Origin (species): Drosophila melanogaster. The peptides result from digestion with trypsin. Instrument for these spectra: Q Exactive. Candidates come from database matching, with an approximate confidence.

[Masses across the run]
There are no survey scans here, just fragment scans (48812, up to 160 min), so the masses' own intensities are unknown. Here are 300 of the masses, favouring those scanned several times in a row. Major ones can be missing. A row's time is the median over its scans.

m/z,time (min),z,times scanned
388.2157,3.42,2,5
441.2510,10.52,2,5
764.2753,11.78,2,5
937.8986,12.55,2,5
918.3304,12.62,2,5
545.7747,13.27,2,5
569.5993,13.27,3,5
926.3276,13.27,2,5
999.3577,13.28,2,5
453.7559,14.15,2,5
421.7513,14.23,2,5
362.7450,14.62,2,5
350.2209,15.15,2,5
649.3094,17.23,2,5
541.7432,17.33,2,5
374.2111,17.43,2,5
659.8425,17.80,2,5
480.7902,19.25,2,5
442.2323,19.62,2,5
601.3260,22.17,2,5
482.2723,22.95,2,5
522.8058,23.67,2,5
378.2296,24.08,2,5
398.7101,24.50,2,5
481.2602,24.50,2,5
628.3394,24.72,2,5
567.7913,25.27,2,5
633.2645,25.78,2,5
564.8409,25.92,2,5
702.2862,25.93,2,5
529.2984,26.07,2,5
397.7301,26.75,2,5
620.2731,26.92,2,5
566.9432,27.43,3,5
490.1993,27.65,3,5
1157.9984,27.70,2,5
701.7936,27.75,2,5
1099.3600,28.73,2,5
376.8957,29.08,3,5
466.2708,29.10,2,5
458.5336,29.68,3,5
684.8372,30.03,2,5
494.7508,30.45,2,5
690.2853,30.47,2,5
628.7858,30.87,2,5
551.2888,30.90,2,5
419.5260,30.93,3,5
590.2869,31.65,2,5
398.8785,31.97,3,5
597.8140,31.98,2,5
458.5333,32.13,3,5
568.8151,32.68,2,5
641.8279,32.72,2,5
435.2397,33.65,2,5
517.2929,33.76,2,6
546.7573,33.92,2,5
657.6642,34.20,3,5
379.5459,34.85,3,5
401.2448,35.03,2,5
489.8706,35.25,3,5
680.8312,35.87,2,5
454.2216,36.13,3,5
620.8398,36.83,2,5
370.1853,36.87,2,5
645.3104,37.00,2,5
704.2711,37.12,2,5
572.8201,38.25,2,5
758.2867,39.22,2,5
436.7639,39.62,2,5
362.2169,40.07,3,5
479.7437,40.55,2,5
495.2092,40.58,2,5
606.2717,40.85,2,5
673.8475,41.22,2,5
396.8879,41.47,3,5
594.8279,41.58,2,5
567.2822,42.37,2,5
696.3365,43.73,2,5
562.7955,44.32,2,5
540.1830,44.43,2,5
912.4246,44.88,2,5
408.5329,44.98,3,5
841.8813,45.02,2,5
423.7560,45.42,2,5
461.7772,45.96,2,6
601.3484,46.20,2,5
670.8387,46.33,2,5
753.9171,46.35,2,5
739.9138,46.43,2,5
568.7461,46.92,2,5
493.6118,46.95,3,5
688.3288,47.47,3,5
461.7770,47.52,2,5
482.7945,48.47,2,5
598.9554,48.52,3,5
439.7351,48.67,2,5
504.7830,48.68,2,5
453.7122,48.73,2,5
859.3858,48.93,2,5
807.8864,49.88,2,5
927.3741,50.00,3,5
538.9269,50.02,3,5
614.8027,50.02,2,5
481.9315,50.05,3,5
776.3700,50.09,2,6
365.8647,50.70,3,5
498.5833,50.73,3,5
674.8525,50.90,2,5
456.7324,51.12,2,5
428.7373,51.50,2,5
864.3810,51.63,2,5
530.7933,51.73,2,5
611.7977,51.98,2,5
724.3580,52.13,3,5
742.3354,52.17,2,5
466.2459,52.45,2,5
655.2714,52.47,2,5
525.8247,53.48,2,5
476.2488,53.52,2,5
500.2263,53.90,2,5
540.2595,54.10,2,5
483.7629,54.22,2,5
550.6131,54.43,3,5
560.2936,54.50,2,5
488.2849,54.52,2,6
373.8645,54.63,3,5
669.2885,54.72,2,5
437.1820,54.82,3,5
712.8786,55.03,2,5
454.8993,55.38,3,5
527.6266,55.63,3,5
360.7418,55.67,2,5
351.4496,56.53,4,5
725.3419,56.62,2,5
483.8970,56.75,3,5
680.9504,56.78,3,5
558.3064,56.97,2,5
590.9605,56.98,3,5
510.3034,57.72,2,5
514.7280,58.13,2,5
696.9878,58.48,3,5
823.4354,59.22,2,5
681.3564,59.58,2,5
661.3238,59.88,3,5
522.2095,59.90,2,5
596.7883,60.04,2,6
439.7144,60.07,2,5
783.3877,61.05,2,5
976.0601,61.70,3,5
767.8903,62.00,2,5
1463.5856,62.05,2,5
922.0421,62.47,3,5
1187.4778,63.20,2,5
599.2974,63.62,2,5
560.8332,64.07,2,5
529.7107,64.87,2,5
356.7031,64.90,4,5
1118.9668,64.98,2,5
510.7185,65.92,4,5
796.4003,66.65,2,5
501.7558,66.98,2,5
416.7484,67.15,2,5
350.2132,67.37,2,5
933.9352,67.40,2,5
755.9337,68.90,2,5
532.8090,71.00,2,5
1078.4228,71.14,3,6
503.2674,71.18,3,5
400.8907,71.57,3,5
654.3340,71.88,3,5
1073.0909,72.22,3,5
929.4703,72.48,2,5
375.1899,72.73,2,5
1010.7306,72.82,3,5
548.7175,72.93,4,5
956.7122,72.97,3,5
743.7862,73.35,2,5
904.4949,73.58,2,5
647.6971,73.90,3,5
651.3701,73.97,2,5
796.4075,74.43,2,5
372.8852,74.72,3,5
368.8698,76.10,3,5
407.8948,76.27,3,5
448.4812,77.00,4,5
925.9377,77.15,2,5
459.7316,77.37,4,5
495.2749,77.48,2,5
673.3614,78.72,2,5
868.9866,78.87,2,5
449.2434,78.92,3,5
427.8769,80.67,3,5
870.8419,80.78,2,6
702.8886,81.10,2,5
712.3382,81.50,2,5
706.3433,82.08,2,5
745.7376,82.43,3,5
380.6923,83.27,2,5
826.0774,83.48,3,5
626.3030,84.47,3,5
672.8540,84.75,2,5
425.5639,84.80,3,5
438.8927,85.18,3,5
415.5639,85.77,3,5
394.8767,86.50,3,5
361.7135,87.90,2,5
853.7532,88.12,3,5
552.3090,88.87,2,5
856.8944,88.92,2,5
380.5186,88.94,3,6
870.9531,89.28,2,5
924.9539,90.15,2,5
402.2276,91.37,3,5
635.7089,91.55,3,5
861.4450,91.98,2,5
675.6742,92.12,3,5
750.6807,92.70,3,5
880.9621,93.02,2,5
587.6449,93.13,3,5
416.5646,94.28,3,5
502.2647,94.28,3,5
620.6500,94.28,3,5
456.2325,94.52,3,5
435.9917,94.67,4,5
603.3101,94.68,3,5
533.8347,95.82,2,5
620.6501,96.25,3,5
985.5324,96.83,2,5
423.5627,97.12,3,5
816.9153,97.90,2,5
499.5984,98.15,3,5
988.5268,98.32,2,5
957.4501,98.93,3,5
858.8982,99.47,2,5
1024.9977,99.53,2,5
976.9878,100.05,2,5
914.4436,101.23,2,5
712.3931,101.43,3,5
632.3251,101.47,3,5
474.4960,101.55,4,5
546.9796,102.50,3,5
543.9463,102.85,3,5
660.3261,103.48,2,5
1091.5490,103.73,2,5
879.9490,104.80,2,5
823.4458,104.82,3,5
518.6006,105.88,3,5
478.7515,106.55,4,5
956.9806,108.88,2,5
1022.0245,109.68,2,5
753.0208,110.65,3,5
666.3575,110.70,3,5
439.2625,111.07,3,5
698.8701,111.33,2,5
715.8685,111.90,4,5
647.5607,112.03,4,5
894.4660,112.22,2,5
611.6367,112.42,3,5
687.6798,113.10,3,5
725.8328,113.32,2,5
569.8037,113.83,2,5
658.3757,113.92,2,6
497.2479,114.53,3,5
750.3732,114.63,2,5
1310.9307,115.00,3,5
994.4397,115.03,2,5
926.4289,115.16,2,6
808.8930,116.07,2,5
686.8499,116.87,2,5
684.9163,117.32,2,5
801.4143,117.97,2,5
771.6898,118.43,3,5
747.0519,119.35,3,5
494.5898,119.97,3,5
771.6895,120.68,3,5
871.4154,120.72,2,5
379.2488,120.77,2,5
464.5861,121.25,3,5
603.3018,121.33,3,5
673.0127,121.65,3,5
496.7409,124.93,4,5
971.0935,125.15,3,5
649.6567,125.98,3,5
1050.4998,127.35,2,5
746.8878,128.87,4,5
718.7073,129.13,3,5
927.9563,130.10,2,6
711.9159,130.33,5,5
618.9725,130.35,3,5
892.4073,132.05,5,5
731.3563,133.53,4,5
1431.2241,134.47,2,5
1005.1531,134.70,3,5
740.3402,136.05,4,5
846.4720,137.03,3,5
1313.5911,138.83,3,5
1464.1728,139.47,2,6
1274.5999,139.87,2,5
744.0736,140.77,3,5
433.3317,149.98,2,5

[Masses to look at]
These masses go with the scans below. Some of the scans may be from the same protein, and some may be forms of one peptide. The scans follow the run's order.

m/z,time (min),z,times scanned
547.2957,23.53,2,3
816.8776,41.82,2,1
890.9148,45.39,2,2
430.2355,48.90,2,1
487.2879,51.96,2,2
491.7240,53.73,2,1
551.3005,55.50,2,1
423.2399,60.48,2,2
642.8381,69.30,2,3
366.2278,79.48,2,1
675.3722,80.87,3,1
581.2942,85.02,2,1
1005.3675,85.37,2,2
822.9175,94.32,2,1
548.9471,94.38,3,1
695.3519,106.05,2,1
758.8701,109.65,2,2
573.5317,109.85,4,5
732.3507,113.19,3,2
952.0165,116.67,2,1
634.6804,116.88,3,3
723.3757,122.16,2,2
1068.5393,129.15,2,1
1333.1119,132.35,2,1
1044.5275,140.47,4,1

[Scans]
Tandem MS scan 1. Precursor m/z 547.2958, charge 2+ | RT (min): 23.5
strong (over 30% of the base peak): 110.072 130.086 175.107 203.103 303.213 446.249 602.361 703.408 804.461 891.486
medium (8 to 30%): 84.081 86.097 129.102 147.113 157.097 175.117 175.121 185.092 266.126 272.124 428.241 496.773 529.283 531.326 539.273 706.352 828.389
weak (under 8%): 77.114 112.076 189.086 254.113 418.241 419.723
Peptide call: TTSTTALDKR, 99%
Fragment assignments: 303.213 is y2, 891.486 is y8, 175.107 is a2, 203.103 is b2, 703.408 is y6, 804.461 is y7, 602.361 is y5, 446.249 is y8++, 272.124 is b3-H2O, 185.092 is b2-H2O, 496.773 is y9++, 84.081 is imm K-NH3, 175.121 is y1, 531.326 is y4, 86.097 is imm L/I, 418.241 is y3, 189.086 is int. TS

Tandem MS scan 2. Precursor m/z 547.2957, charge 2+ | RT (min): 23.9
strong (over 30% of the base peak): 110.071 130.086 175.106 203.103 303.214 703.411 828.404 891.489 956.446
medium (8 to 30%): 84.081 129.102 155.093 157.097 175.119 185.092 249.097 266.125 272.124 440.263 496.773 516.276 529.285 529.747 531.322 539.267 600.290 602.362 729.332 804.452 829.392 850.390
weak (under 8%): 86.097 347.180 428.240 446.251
Same precursor as scan 1 and at about the same time. Shared peaks include scan 1's y2, y4, y5, y6, y7, y8, y8++ and y9++.
Peptide call: TTSTTALDKR, 99%
Fragment assignments: 891.489 is y8, 303.214 is y2, 203.103 is b2, 175.106 is a2, 703.411 is y6, 804.452 is y7, 84.081 is imm K-NH3, 175.119 is y1, 602.362 is y5, 272.124 is b3-H2O, 531.322 is y4, 185.092 is b2-H2O, 496.773 is y9++, 86.097 is imm L/I, 446.251 is y8++
Likely also present: HQVEC[Carbamidomethyl]PAPR [z=2] - 266.125 is b2, 440.263 is y4, 600.290 is y5, 729.332 is y6, 828.404 is y7

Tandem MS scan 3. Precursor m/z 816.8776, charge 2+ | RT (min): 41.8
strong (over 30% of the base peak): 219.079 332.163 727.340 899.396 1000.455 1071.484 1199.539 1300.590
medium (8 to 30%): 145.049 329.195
Peptide call: no confident match

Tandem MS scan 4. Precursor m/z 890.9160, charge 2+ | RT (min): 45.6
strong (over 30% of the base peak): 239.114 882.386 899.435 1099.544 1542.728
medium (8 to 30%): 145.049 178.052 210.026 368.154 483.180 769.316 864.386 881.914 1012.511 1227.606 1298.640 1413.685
Peptide call: THEDAQSLPGNSANPSR, 90%
Fragment assignments: 899.435 is y9, 239.114 is b2, 1099.544 is y11, 1542.728 is y15, 882.386 is b8, 864.386 is b8-H2O, 1227.606 is y12, 1298.640 is y13, 1413.685 is y14, 1012.511 is y10, 769.316 is b7, 881.914 is p-H2O++, 483.180 is b4, 368.154 is b3

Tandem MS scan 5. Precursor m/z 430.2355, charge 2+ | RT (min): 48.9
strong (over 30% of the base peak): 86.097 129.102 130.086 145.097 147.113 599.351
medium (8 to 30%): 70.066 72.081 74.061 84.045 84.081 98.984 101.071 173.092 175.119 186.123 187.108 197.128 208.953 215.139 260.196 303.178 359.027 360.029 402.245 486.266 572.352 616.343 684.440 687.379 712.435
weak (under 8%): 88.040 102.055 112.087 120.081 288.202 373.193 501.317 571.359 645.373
Peptide call: TADGNLLR, 99%
Fragment assignments: 86.097 is imm L/I, 145.097 is a2, 687.379 is y6, 74.061 is a1, 173.092 is b2, 175.119 is y1, 572.352 is y5, 288.202 is y2, 88.040 is imm D, 112.087 is imm R-NH3

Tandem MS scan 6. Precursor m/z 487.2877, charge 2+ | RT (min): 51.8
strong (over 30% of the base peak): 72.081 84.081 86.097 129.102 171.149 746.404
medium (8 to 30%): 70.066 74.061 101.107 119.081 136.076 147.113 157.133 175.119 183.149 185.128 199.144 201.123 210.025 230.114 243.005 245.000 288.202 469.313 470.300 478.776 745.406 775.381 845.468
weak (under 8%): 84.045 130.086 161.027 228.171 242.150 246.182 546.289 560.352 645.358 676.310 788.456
Peptide call: KVTVEELR, 99%
Fragment assignments: 84.081 is imm K-NH3, 746.404 is y6, 72.081 is imm V, 86.097 is imm L/I, 845.468 is y7, 288.202 is y2, 175.119 is y1, 74.061 is imm T, 101.107 is a1, 478.776 is p-NH3++, 546.289 is y4, 645.358 is y5, 84.045 is imm E-H2O, 228.171 is b2

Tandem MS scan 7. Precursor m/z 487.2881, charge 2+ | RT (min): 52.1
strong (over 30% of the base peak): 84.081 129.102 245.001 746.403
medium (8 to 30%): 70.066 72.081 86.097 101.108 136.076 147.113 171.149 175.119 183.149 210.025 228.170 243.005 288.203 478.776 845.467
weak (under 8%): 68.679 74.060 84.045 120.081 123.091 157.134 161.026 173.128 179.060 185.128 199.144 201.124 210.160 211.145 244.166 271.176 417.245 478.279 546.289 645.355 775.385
Same precursor as scan 6 and at about the same time. Shared peaks include scan 6's b2, y1, y2, y4, y5, y6 and y7.
Peptide call: KVTVEELR, 99%
Fragment assignments: 84.081 is imm K-NH3, 746.403 is y6, 72.081 is imm V, 86.097 is imm L/I, 845.467 is y7, 288.203 is y2, 175.119 is y1, 478.776 is p-NH3++, 101.108 is a1, 228.170 is b2, 645.355 is y5, 74.060 is imm T, 546.289 is y4, 478.279 is p-H2O++, 417.245 is y3, 210.160 is b2-H2O, 211.145 is b2-NH3, 271.176 is y2-NH3, 84.045 is imm E-H2O

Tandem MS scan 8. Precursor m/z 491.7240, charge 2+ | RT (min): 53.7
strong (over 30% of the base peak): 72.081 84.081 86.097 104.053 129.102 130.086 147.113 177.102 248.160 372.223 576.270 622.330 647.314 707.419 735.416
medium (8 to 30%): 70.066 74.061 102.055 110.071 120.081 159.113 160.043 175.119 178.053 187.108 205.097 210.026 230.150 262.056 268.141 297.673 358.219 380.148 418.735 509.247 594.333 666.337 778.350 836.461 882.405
Peptide call: GFMASAQDR, 99%
Fragment assignments: 104.053 is imm M, 177.102 is a2, 647.314 is y6, 576.270 is y5, 205.097 is b2, 175.119 is y1, 120.081 is imm F, 778.350 is y7

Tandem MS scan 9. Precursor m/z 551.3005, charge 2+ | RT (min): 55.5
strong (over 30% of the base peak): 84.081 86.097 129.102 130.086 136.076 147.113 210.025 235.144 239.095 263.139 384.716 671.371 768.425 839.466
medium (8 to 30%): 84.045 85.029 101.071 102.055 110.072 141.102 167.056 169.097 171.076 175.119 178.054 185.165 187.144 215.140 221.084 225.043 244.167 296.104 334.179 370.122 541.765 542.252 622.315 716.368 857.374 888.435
Peptide call: VYAPPAQVEK, 90%
Fragment assignments: 129.102 is y1-H2O, 235.144 is a2, 768.425 is y7, 136.076 is imm Y, 84.081 is imm K-NH3, 263.139 is b2, 384.716 is y7++, 839.466 is y8, 147.113 is y1, 671.371 is y6, 130.086 is y1-NH3, 102.055 is imm E, 334.179 is b3, 141.102 is int. AP-CO, 101.071 is imm Q, 84.045 is imm E-H2O, 169.097 is int. AP, 622.315 is int. PPAQVE

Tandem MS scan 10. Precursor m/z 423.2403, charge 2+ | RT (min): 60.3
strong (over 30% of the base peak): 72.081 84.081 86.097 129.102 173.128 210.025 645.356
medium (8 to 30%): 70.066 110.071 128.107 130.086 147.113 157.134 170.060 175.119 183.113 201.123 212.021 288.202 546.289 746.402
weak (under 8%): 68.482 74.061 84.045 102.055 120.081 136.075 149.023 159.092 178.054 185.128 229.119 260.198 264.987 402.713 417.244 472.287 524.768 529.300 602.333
Relative to scan 6, the neutral mass is about 128.09 Da lighter. The peaks in common include scan 6's y1, y2, y4, y5 and y6.
Peptide call: VTVEELR, 99%
Fragment assignments: 86.097 is imm L/I, 72.081 is imm V, 173.128 is a2, 645.356 is y5, 546.289 is y4, 201.123 is b2, 175.119 is y1, 288.202 is y2, 746.402 is y6, 183.113 is b2-H2O, 74.061 is imm T, 417.244 is y3, 84.045 is imm E-H2O, 229.119 is int. VE, 102.055 is imm E

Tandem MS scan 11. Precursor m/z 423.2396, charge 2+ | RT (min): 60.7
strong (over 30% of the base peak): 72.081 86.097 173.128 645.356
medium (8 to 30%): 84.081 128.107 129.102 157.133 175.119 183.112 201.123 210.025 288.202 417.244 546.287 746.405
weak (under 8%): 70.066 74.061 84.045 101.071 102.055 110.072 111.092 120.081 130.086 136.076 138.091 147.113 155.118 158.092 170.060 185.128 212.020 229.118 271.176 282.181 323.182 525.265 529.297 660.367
Same precursor as scan 10 and at about the same time. The peaks in common include that scan's b2, y1, y2, y3, y4, y5 and y6.
Peptide call: VTVEELR, 99%
Fragment assignments: 72.081 is imm V, 173.128 is a2, 645.356 is y5, 86.097 is imm L/I, 546.287 is y4, 201.123 is b2, 288.202 is y2, 746.405 is y6, 175.119 is y1, 417.244 is y3, 183.112 is b2-H2O, 74.061 is imm T, 282.181 is b3-H2O, 229.118 is int. VE, 323.182 is y5++, 84.045 is imm E-H2O, 158.092 is y1-NH3, 271.176 is y2-NH3, 102.055 is imm E

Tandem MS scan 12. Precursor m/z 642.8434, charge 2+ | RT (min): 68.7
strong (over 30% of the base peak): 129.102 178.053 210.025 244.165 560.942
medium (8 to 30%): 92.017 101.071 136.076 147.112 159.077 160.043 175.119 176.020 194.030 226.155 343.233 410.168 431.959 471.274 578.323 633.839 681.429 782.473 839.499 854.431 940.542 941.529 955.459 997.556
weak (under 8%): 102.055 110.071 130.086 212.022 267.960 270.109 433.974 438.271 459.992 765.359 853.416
Peptide call: EGTGTGTGPLAVPK, 99%
Fragment assignments: 244.165 is y2, 129.102 is y1-H2O, 839.499 is y9, 147.112 is y1, 343.233 is y3, 681.429 is y7, 633.839 is p-H2O++, 578.323 is y13++, 940.542 is y10, 782.473 is y8, 226.155 is y2-H2O, 997.556 is y11, 159.077 is a2, 130.086 is y1-NH3, 270.109 is b3-H2O, 102.055 is a1, 853.416 is b10-H2O

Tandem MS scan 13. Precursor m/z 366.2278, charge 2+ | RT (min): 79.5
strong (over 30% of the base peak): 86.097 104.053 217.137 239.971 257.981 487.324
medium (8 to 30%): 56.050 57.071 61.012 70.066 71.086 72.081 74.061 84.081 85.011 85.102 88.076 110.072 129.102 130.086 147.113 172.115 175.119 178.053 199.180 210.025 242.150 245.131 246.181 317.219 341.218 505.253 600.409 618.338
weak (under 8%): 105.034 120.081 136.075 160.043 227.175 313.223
Peptide call: MLGLAVK, 99%
Fragment assignments: 86.097 is imm L/I, 217.137 is a2, 104.053 is imm M, 487.324 is y5, 242.150 is int. GLA, 84.081 is imm K-NH3, 129.102 is y1-H2O, 147.113 is y1, 600.409 is y6, 130.086 is y1-NH3, 72.081 is imm V, 317.219 is y3, 246.181 is y2, 245.131 is b2, 341.218 is int. GLAV

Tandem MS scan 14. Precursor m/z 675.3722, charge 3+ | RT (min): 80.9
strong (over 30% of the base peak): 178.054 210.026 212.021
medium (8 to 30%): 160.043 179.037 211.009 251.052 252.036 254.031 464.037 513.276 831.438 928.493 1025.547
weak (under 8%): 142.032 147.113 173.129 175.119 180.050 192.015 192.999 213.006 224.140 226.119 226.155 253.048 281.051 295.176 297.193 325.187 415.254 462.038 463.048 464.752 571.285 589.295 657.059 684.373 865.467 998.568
Peptide call: no confident match

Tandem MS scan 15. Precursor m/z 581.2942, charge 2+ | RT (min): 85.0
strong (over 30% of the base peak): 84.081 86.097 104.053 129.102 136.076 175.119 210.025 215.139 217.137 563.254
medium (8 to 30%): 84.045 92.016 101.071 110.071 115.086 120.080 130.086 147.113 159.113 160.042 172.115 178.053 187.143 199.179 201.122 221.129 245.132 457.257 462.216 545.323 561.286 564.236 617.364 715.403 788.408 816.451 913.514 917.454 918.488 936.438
Peptide call: MLENLVGEEK, 99%
Fragment assignments: 86.097 is imm L/I, 217.137 is a2, 129.102 is y1-H2O, 84.081 is imm K-NH3, 104.053 is imm M, 917.454 is y8, 147.113 is y1, 462.216 is y4, 84.045 is imm E-H2O, 245.132 is b2, 788.408 is y7, 561.286 is y5, 130.086 is y1-NH3

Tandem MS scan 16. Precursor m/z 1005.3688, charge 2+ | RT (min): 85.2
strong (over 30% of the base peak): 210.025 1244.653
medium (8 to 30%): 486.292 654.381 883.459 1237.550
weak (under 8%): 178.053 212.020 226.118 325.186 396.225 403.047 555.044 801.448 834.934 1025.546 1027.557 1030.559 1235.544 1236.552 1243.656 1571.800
Peptide call: none found

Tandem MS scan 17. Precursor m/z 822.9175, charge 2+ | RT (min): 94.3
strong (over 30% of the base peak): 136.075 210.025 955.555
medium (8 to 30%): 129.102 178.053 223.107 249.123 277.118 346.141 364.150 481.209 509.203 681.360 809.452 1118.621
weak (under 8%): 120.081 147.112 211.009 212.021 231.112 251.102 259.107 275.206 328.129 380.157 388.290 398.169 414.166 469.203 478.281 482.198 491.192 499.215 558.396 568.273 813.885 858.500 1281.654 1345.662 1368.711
Peptide call: EFSYYPGQDAVLKK, 99%
Fragment assignments: 955.555 is y9, 136.075 is imm Y, 249.123 is a2, 1118.621 is y10, 346.141 is b3-H2O, 129.102 is y1-H2O, 277.118 is b2, 509.203 is b4-H2O, 223.107 is int. SY-CO, 364.150 is b3, 481.209 is int. YYPG, 398.169 is int. FSY, 1368.711 is y12, 568.273 is int. PGQDAV, 147.112 is y1, 558.396 is y5, 251.102 is int. SY, 380.157 is int. FSY-H2O, 478.281 is y9++, 120.081 is imm F, 259.107 is b2-H2O, 858.500 is y8, 388.290 is y3, 469.203 is int. PGQDA, 275.206 is y2, 414.166 is int. SYY

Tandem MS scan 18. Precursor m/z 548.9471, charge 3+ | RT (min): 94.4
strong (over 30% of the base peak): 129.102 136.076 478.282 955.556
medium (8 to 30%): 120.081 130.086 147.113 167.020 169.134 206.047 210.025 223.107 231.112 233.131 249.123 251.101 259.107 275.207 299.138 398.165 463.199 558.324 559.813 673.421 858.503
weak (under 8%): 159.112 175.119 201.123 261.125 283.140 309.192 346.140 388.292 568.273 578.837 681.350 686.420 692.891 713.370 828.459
Same neutral mass as scan 17, in a different charge state and at about the same time. Recurring here: that scan's y1, y2, y3, y8, y9 and y9++.
Peptide call: EFSYYPGQDAVLKK, 99%
Fragment assignments: 136.076 is imm Y, 478.282 is y9++, 955.556 is y9, 129.102 is y1-H2O, 120.081 is imm F, 223.107 is int. SY-CO, 249.123 is a2, 559.813 is y10++, 147.113 is y1, 858.503 is y8, 251.101 is int. SY, 130.086 is y1-NH3, 275.207 is y2, 398.165 is int. PGQD, 673.421 is y6, 259.107 is b2-H2O, 388.292 is y3, 568.273 is int. PGQDAV, 283.140 is int. PGQ, 346.140 is b3-H2O, 261.125 is int. YP

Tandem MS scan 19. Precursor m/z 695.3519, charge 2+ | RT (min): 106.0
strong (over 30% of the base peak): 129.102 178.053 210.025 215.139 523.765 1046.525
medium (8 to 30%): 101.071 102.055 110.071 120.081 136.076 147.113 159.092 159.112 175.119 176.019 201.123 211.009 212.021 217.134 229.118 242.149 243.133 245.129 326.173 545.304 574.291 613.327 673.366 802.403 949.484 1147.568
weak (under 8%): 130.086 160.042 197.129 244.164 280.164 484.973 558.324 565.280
Peptide call: ELTPFEQELQR, 99%
Fragment assignments: 1046.525 is y8, 523.765 is y8++, 215.139 is a2, 802.403 is y6, 949.484 is y7, 243.133 is b2, 175.119 is y1, 673.366 is y5, 217.134 is int. PF-CO, 245.129 is int. PF, 120.081 is imm F, 101.071 is imm Q, 574.291 is y9++, 326.173 is b3-H2O, 545.304 is y4, 1147.568 is y9, 102.055 is a1, 242.149 is int. LQ, 565.280 is y9-H2O++

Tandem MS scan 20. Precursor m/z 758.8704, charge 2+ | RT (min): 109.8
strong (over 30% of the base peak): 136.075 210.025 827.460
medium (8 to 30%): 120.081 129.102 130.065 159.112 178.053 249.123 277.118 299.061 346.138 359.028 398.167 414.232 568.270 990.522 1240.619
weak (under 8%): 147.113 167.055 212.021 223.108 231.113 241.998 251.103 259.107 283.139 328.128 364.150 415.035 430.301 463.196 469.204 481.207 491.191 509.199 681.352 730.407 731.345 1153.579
Against scan 18, the neutral mass is about 128.09 Da lighter. The peaks in common include that scan's y1. Moved by the same mass, divided by the ion's charge: that scan's y8 to 730.407 (y7 here), y9 to 827.460 (y8 here), y9++ to 414.232 (y8++ here).
Peptide call: EFSYYPGQDAVLK, 99%
Fragment assignments: 827.460 is y8, 136.075 is imm Y, 990.522 is y9, 249.123 is a2, 346.138 is b3-H2O, 1240.619 is y11, 129.102 is y1-H2O, 120.081 is imm F, 568.270 is int. PGQDAV, 398.167 is int. PGQD, 277.118 is b2, 414.232 is y8++, 509.199 is b4-H2O, 259.107 is b2-H2O, 223.108 is int. SY-CO, 1153.579 is y10, 147.113 is y1, 469.204 is int. PGQDA, 364.150 is b3, 481.207 is int. YYPG, 730.407 is y7, 283.139 is int. PGQ, 251.103 is int. SY, 430.301 is y4

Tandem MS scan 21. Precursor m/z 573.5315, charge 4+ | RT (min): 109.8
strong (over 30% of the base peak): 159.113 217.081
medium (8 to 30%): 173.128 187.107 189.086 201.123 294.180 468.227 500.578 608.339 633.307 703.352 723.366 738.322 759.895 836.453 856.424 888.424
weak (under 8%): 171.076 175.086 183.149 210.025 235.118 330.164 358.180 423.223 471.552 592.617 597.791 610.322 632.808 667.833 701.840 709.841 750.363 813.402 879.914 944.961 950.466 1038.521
Peptide call: none found

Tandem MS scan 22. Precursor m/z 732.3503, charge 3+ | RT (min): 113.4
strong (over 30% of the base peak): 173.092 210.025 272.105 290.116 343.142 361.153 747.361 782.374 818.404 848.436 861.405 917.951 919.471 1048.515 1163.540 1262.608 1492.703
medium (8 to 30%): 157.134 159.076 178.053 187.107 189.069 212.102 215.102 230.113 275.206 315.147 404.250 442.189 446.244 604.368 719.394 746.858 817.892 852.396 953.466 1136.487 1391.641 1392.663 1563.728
Peptide call: MGTAISAATEVDEAEDSIEKK, 99%
Fragment assignments: 1163.540 is y10, 861.405 is y16++, 1262.608 is y11, 1492.703 is y13, 919.471 is y8, 1048.515 is y9, 343.142 is b4-H2O, 272.105 is b3-H2O, 848.436 is y7, 290.116 is b3, 782.374 is y14++, 173.092 is int. TA, 361.153 is b4, 917.951 is y17++, 747.361 is y13++ isotope, 1391.641 is y12, 604.368 is y5, 189.069 is b2, 187.107 is int. VD-CO, 275.206 is y2, 230.113 is int. GTA, 817.892 is y15++, 746.858 is y13++, 212.102 is int. GTA-H2O, 719.394 is y6, 1563.728 is y14, 953.466 is y18++, 215.102 is int. VD, 159.076 is int. GT, 852.396 is y16-H2O++, 404.250 is y3

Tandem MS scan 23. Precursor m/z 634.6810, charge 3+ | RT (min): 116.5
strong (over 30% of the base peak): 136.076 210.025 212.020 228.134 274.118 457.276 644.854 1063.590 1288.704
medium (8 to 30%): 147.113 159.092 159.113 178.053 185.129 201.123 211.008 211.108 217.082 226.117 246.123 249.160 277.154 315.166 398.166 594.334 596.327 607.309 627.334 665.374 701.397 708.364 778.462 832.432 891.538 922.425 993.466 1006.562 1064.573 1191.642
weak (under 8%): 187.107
Peptide call: VQSWLPQGDILAHPNVK, 99%
Fragment assignments: 644.854 is y12++, 1288.704 is y12, 274.118 is int. SW, 457.276 is y4, 228.134 is b2, 1063.590 is y10, 226.117 is int. PQ, 159.092 is imm W, 211.108 is b2-NH3, 665.374 is y6, 398.166 is int. PQGD, 147.113 is y1, 778.462 is y7, 701.397 is y13++, 596.327 is y11++, 891.538 is y8, 185.129 is int. LA, 315.166 is b3, 1006.562 is y9, 594.334 is y5, 246.123 is int. SW-CO, 1191.642 is y11

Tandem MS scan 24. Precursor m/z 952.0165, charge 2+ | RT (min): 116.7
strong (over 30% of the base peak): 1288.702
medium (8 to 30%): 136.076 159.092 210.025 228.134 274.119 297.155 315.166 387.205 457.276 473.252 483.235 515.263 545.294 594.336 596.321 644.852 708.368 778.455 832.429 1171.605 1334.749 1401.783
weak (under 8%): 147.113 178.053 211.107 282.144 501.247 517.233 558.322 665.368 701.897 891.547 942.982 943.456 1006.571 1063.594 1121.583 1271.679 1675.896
Peptide call: VQSWLPQGDILAHPNVK isolated at M+1, 99%
Fragment assignments: 1288.702 is y12, 457.276 is y4, 228.134 is b2, 274.119 is int. SW, 644.852 is y12++, 483.235 is b4-H2O, 315.166 is b3, 297.155 is b3-H2O, 387.205 is int. SWL, 1401.783 is y13, 594.336 is y5, 778.455 is y7, 159.092 is imm W, 596.321 is y11++, 515.263 is int. QSWL, 473.252 is a4, 1271.679 is y12-NH3, 891.547 is y8, 1006.571 is y9, 1063.594 is y10, 665.368 is y6, 147.113 is y1, 211.107 is b2-NH3, 501.247 is b4

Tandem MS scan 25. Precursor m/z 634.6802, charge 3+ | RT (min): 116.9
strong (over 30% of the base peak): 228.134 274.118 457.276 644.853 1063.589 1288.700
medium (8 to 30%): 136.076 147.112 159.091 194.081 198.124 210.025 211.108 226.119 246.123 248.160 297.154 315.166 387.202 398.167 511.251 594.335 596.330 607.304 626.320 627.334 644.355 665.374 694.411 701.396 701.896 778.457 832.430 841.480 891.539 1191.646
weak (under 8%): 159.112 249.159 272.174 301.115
Same precursor as scan 23 and at about the same time. The peaks in common include that scan's y7, y8, y10, y11, y11++, y12, y12++ and y13++.
Peptide call: VQSWLPQGDILAHPNVK, 99%
Fragment assignments: 644.853 is y12++, 457.276 is y4, 274.118 is int. SW, 1288.700 is y12, 228.134 is b2, 1063.589 is y10, 226.119 is int. PQ, 211.108 is b2-NH3, 398.167 is int. PQGD, 778.457 is y7, 246.123 is int. SW-CO, 665.374 is y6, 701.896 is y13++ isotope, 594.335 is y5, 315.166 is b3, 891.539 is y8, 701.396 is y13++, 159.091 is imm W, 147.112 is y1, 1191.646 is y11, 387.202 is int. SWL, 596.330 is y11++, 511.251 is int. PQGDI, 297.154 is b3-H2O, 198.124 is int. PQ-CO, 301.115 is int. QGD

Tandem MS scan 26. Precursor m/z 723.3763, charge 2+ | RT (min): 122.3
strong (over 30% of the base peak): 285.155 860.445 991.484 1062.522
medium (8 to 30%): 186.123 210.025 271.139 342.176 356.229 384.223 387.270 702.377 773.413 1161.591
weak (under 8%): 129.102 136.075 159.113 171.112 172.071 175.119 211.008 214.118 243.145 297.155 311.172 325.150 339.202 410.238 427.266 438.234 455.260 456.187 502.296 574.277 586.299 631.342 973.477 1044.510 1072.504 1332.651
Peptide call: IGNVAMSAAEDLVR, 99%
Fragment assignments: 1062.522 is y10, 991.484 is y9, 860.445 is y8, 285.155 is b3, 773.413 is y7, 356.229 is a4, 702.377 is y6, 1161.591 is y11, 342.176 is int. GNVA, 271.139 is int. GNV, 186.123 is int. NV-CO, 384.223 is b4, 387.270 is y3, 175.119 is y1, 502.296 is y4, 171.112 is b2, 631.342 is y5, 1332.651 is y13, 455.260 is b5, 214.118 is int. NV, 438.234 is b5-NH3, 172.071 is int. GN, 427.266 is a5, 586.299 is b6, 1044.510 is y10-H2O, 973.477 is y9-H2O

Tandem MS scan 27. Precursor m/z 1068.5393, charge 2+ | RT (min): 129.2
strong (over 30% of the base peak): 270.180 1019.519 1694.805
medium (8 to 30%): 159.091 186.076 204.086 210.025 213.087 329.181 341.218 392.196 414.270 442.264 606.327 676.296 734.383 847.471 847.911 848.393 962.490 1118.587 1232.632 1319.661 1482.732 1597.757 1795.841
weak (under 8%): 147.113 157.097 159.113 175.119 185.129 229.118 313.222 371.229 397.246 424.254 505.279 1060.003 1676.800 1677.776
Peptide call: GVLATPDYSNVGDLQTLNMK, 99%
Fragment assignments: 1694.805 is y15, 1019.519 is y9, 270.180 is b3, 1319.661 is y12, 341.218 is b4, 847.471 is y7, 1795.841 is y16, 1482.732 is y13, 442.264 is b5, 606.327 is y5, 414.270 is a5, 1232.632 is y11, 329.181 is int. TLN, 392.196 is y3, 1118.587 is y10, 1597.757 is y14, 676.296 is int. PDYSNV, 734.383 is y6, 213.087 is int. PD, 847.911 is y15++, 962.490 is y8, 147.113 is y1, 185.129 is int. LA, 1677.776 is y15-NH3, 424.254 is b5-H2O, 505.279 is y4, 1676.800 is y15-H2O, 157.097 is b2, 313.222 is a4, 229.118 is int. DL

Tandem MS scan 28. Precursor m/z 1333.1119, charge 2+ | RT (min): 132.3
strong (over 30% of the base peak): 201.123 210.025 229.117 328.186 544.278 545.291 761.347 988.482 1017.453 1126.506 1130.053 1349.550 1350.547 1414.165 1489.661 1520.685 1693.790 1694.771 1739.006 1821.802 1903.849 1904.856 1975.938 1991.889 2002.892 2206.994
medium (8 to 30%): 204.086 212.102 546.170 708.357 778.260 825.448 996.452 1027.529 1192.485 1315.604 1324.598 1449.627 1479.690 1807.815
Peptide call: SIYDPNPAISQN[Deamidated]AYISSFEEYQK, 65%
Fragment assignments: 1694.771 is y14, 1975.938 is y17, 1017.453 is y8, 201.123 is b2, 988.482 is y17++, 1807.815 is y15, 1324.598 is p-NH3++, 1479.690 is y12

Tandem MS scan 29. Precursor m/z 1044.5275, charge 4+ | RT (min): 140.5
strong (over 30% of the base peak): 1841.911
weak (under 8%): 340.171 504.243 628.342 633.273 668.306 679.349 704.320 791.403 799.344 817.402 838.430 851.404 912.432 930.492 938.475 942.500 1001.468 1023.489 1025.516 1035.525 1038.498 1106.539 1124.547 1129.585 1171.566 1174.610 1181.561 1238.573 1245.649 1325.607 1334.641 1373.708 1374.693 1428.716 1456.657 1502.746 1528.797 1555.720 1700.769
Peptide call: VFIAHGGLFGTQEAVYNGVPILGMPVYC[Carbamidomethyl]DQHQNINQGK isolated at M+3, 45%; alternatively VFIAHGGLFGTQEAVYN[Deamidated]GVPILGMPVYC[Carbamidomethyl]DQHQNINQGK isolated at M+2, 15%
Fragment assignments, assuming the first: 1106.539 is y19++, 1700.769 is y14, 1181.561 is y10, 938.475 is y8, 679.349 is b13++, 1428.716 is b14, 1124.547 is b31+++, 1001.468 is y17++

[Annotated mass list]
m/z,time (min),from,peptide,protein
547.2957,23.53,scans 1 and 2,TTSTTALDKR,GH05104p (Q9VCD2)
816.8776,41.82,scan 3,unlabelled,-
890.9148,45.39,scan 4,THEDAQSLPGNSANPSR,"Uncharacterized protein, isoform H (M9NFP8)"
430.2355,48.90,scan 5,TADGNLLR,GH05104p (Q9VCD2)
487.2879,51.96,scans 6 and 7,KVTVEELR,Ugt49B1
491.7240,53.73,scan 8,GFMASAQDR,"Uncharacterized protein, isoform H (M9NFP8)"
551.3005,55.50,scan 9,VYAPPAQVEK,glutamyl aminopeptidase (Q86P55)
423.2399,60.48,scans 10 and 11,VTVEELR,Ugt49B1
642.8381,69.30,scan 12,EGTGTGTGPLAVPK,mor
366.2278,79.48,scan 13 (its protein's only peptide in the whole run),MLGLAVK,Phb2 (rests on one peptide)
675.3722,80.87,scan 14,unlabelled,-
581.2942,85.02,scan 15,MLENLVGEEK,glutamyl aminopeptidase (Q86P55)
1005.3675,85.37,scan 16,unlabelled,-
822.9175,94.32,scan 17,EFSYYPGQDAVLKK,Ugt49B1
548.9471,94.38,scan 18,EFSYYPGQDAVLKK,Ugt49B1
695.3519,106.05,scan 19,ELTPFEQELQR,"Uncharacterized protein, isoform H (M9NFP8)"
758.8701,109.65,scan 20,EFSYYPGQDAVLK,Ugt49B1
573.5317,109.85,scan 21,unlabelled,-
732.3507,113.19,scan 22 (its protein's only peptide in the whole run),MGTAISAATEVDEAEDSIEKK,Stt3B (rests on one peptide)
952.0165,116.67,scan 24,VQSWLPQGDILAHPNVK isolated at M+1,Ugt49B1
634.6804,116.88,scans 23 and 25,VQSWLPQGDILAHPNVK,Ugt49B1
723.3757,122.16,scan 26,IGNVAMSAAEDLVR,Ugt49B1
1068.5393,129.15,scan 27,GVLATPDYSNVGDLQTLNMK,Idh3b
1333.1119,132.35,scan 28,SIYDPNPAISQN[Deamidated]AYISSFEEYQK (uncertain),"AcCoAS, if the peptide is right"
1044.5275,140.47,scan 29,VFIAHGGLFGTQEAVYNGVPILGMPVYC[Carbamidomethyl]DQHQNINQGK isolated at M+3 (only a guess),"Ugt49B1, if the peptide is right"

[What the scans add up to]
- Scans 1, 2 and 5: 2 peptides of GH05104p (150482_at, Q9VCD2). These scans cover residues 65-72 and 488-497 of its 546 residues.
- Scans 4, 8 and 19: 3 peptides of Uncharacterized protein, isoform H (CG17926, M9NFP8). These scans cover residues 159-169, 534-550 and 964-972 of its 2540 residues.
- Scans 6, 7, 10, 11, 17, 18, 20, 23, 24, 25 and 26: 6 peptides of UDP-glucuronosyltransferase (Ugt49B1, Q9W2J4). These scans cover residues 208-235, 355-371 and 421-428 of its 532 residues. Scan 29 may belong here too.
- Scans 9 and 15: 2 peptides of glutamyl aminopeptidase (CG8775, Q86P55). These scans cover residues 375-384 and 554-563 of its 1036 residues.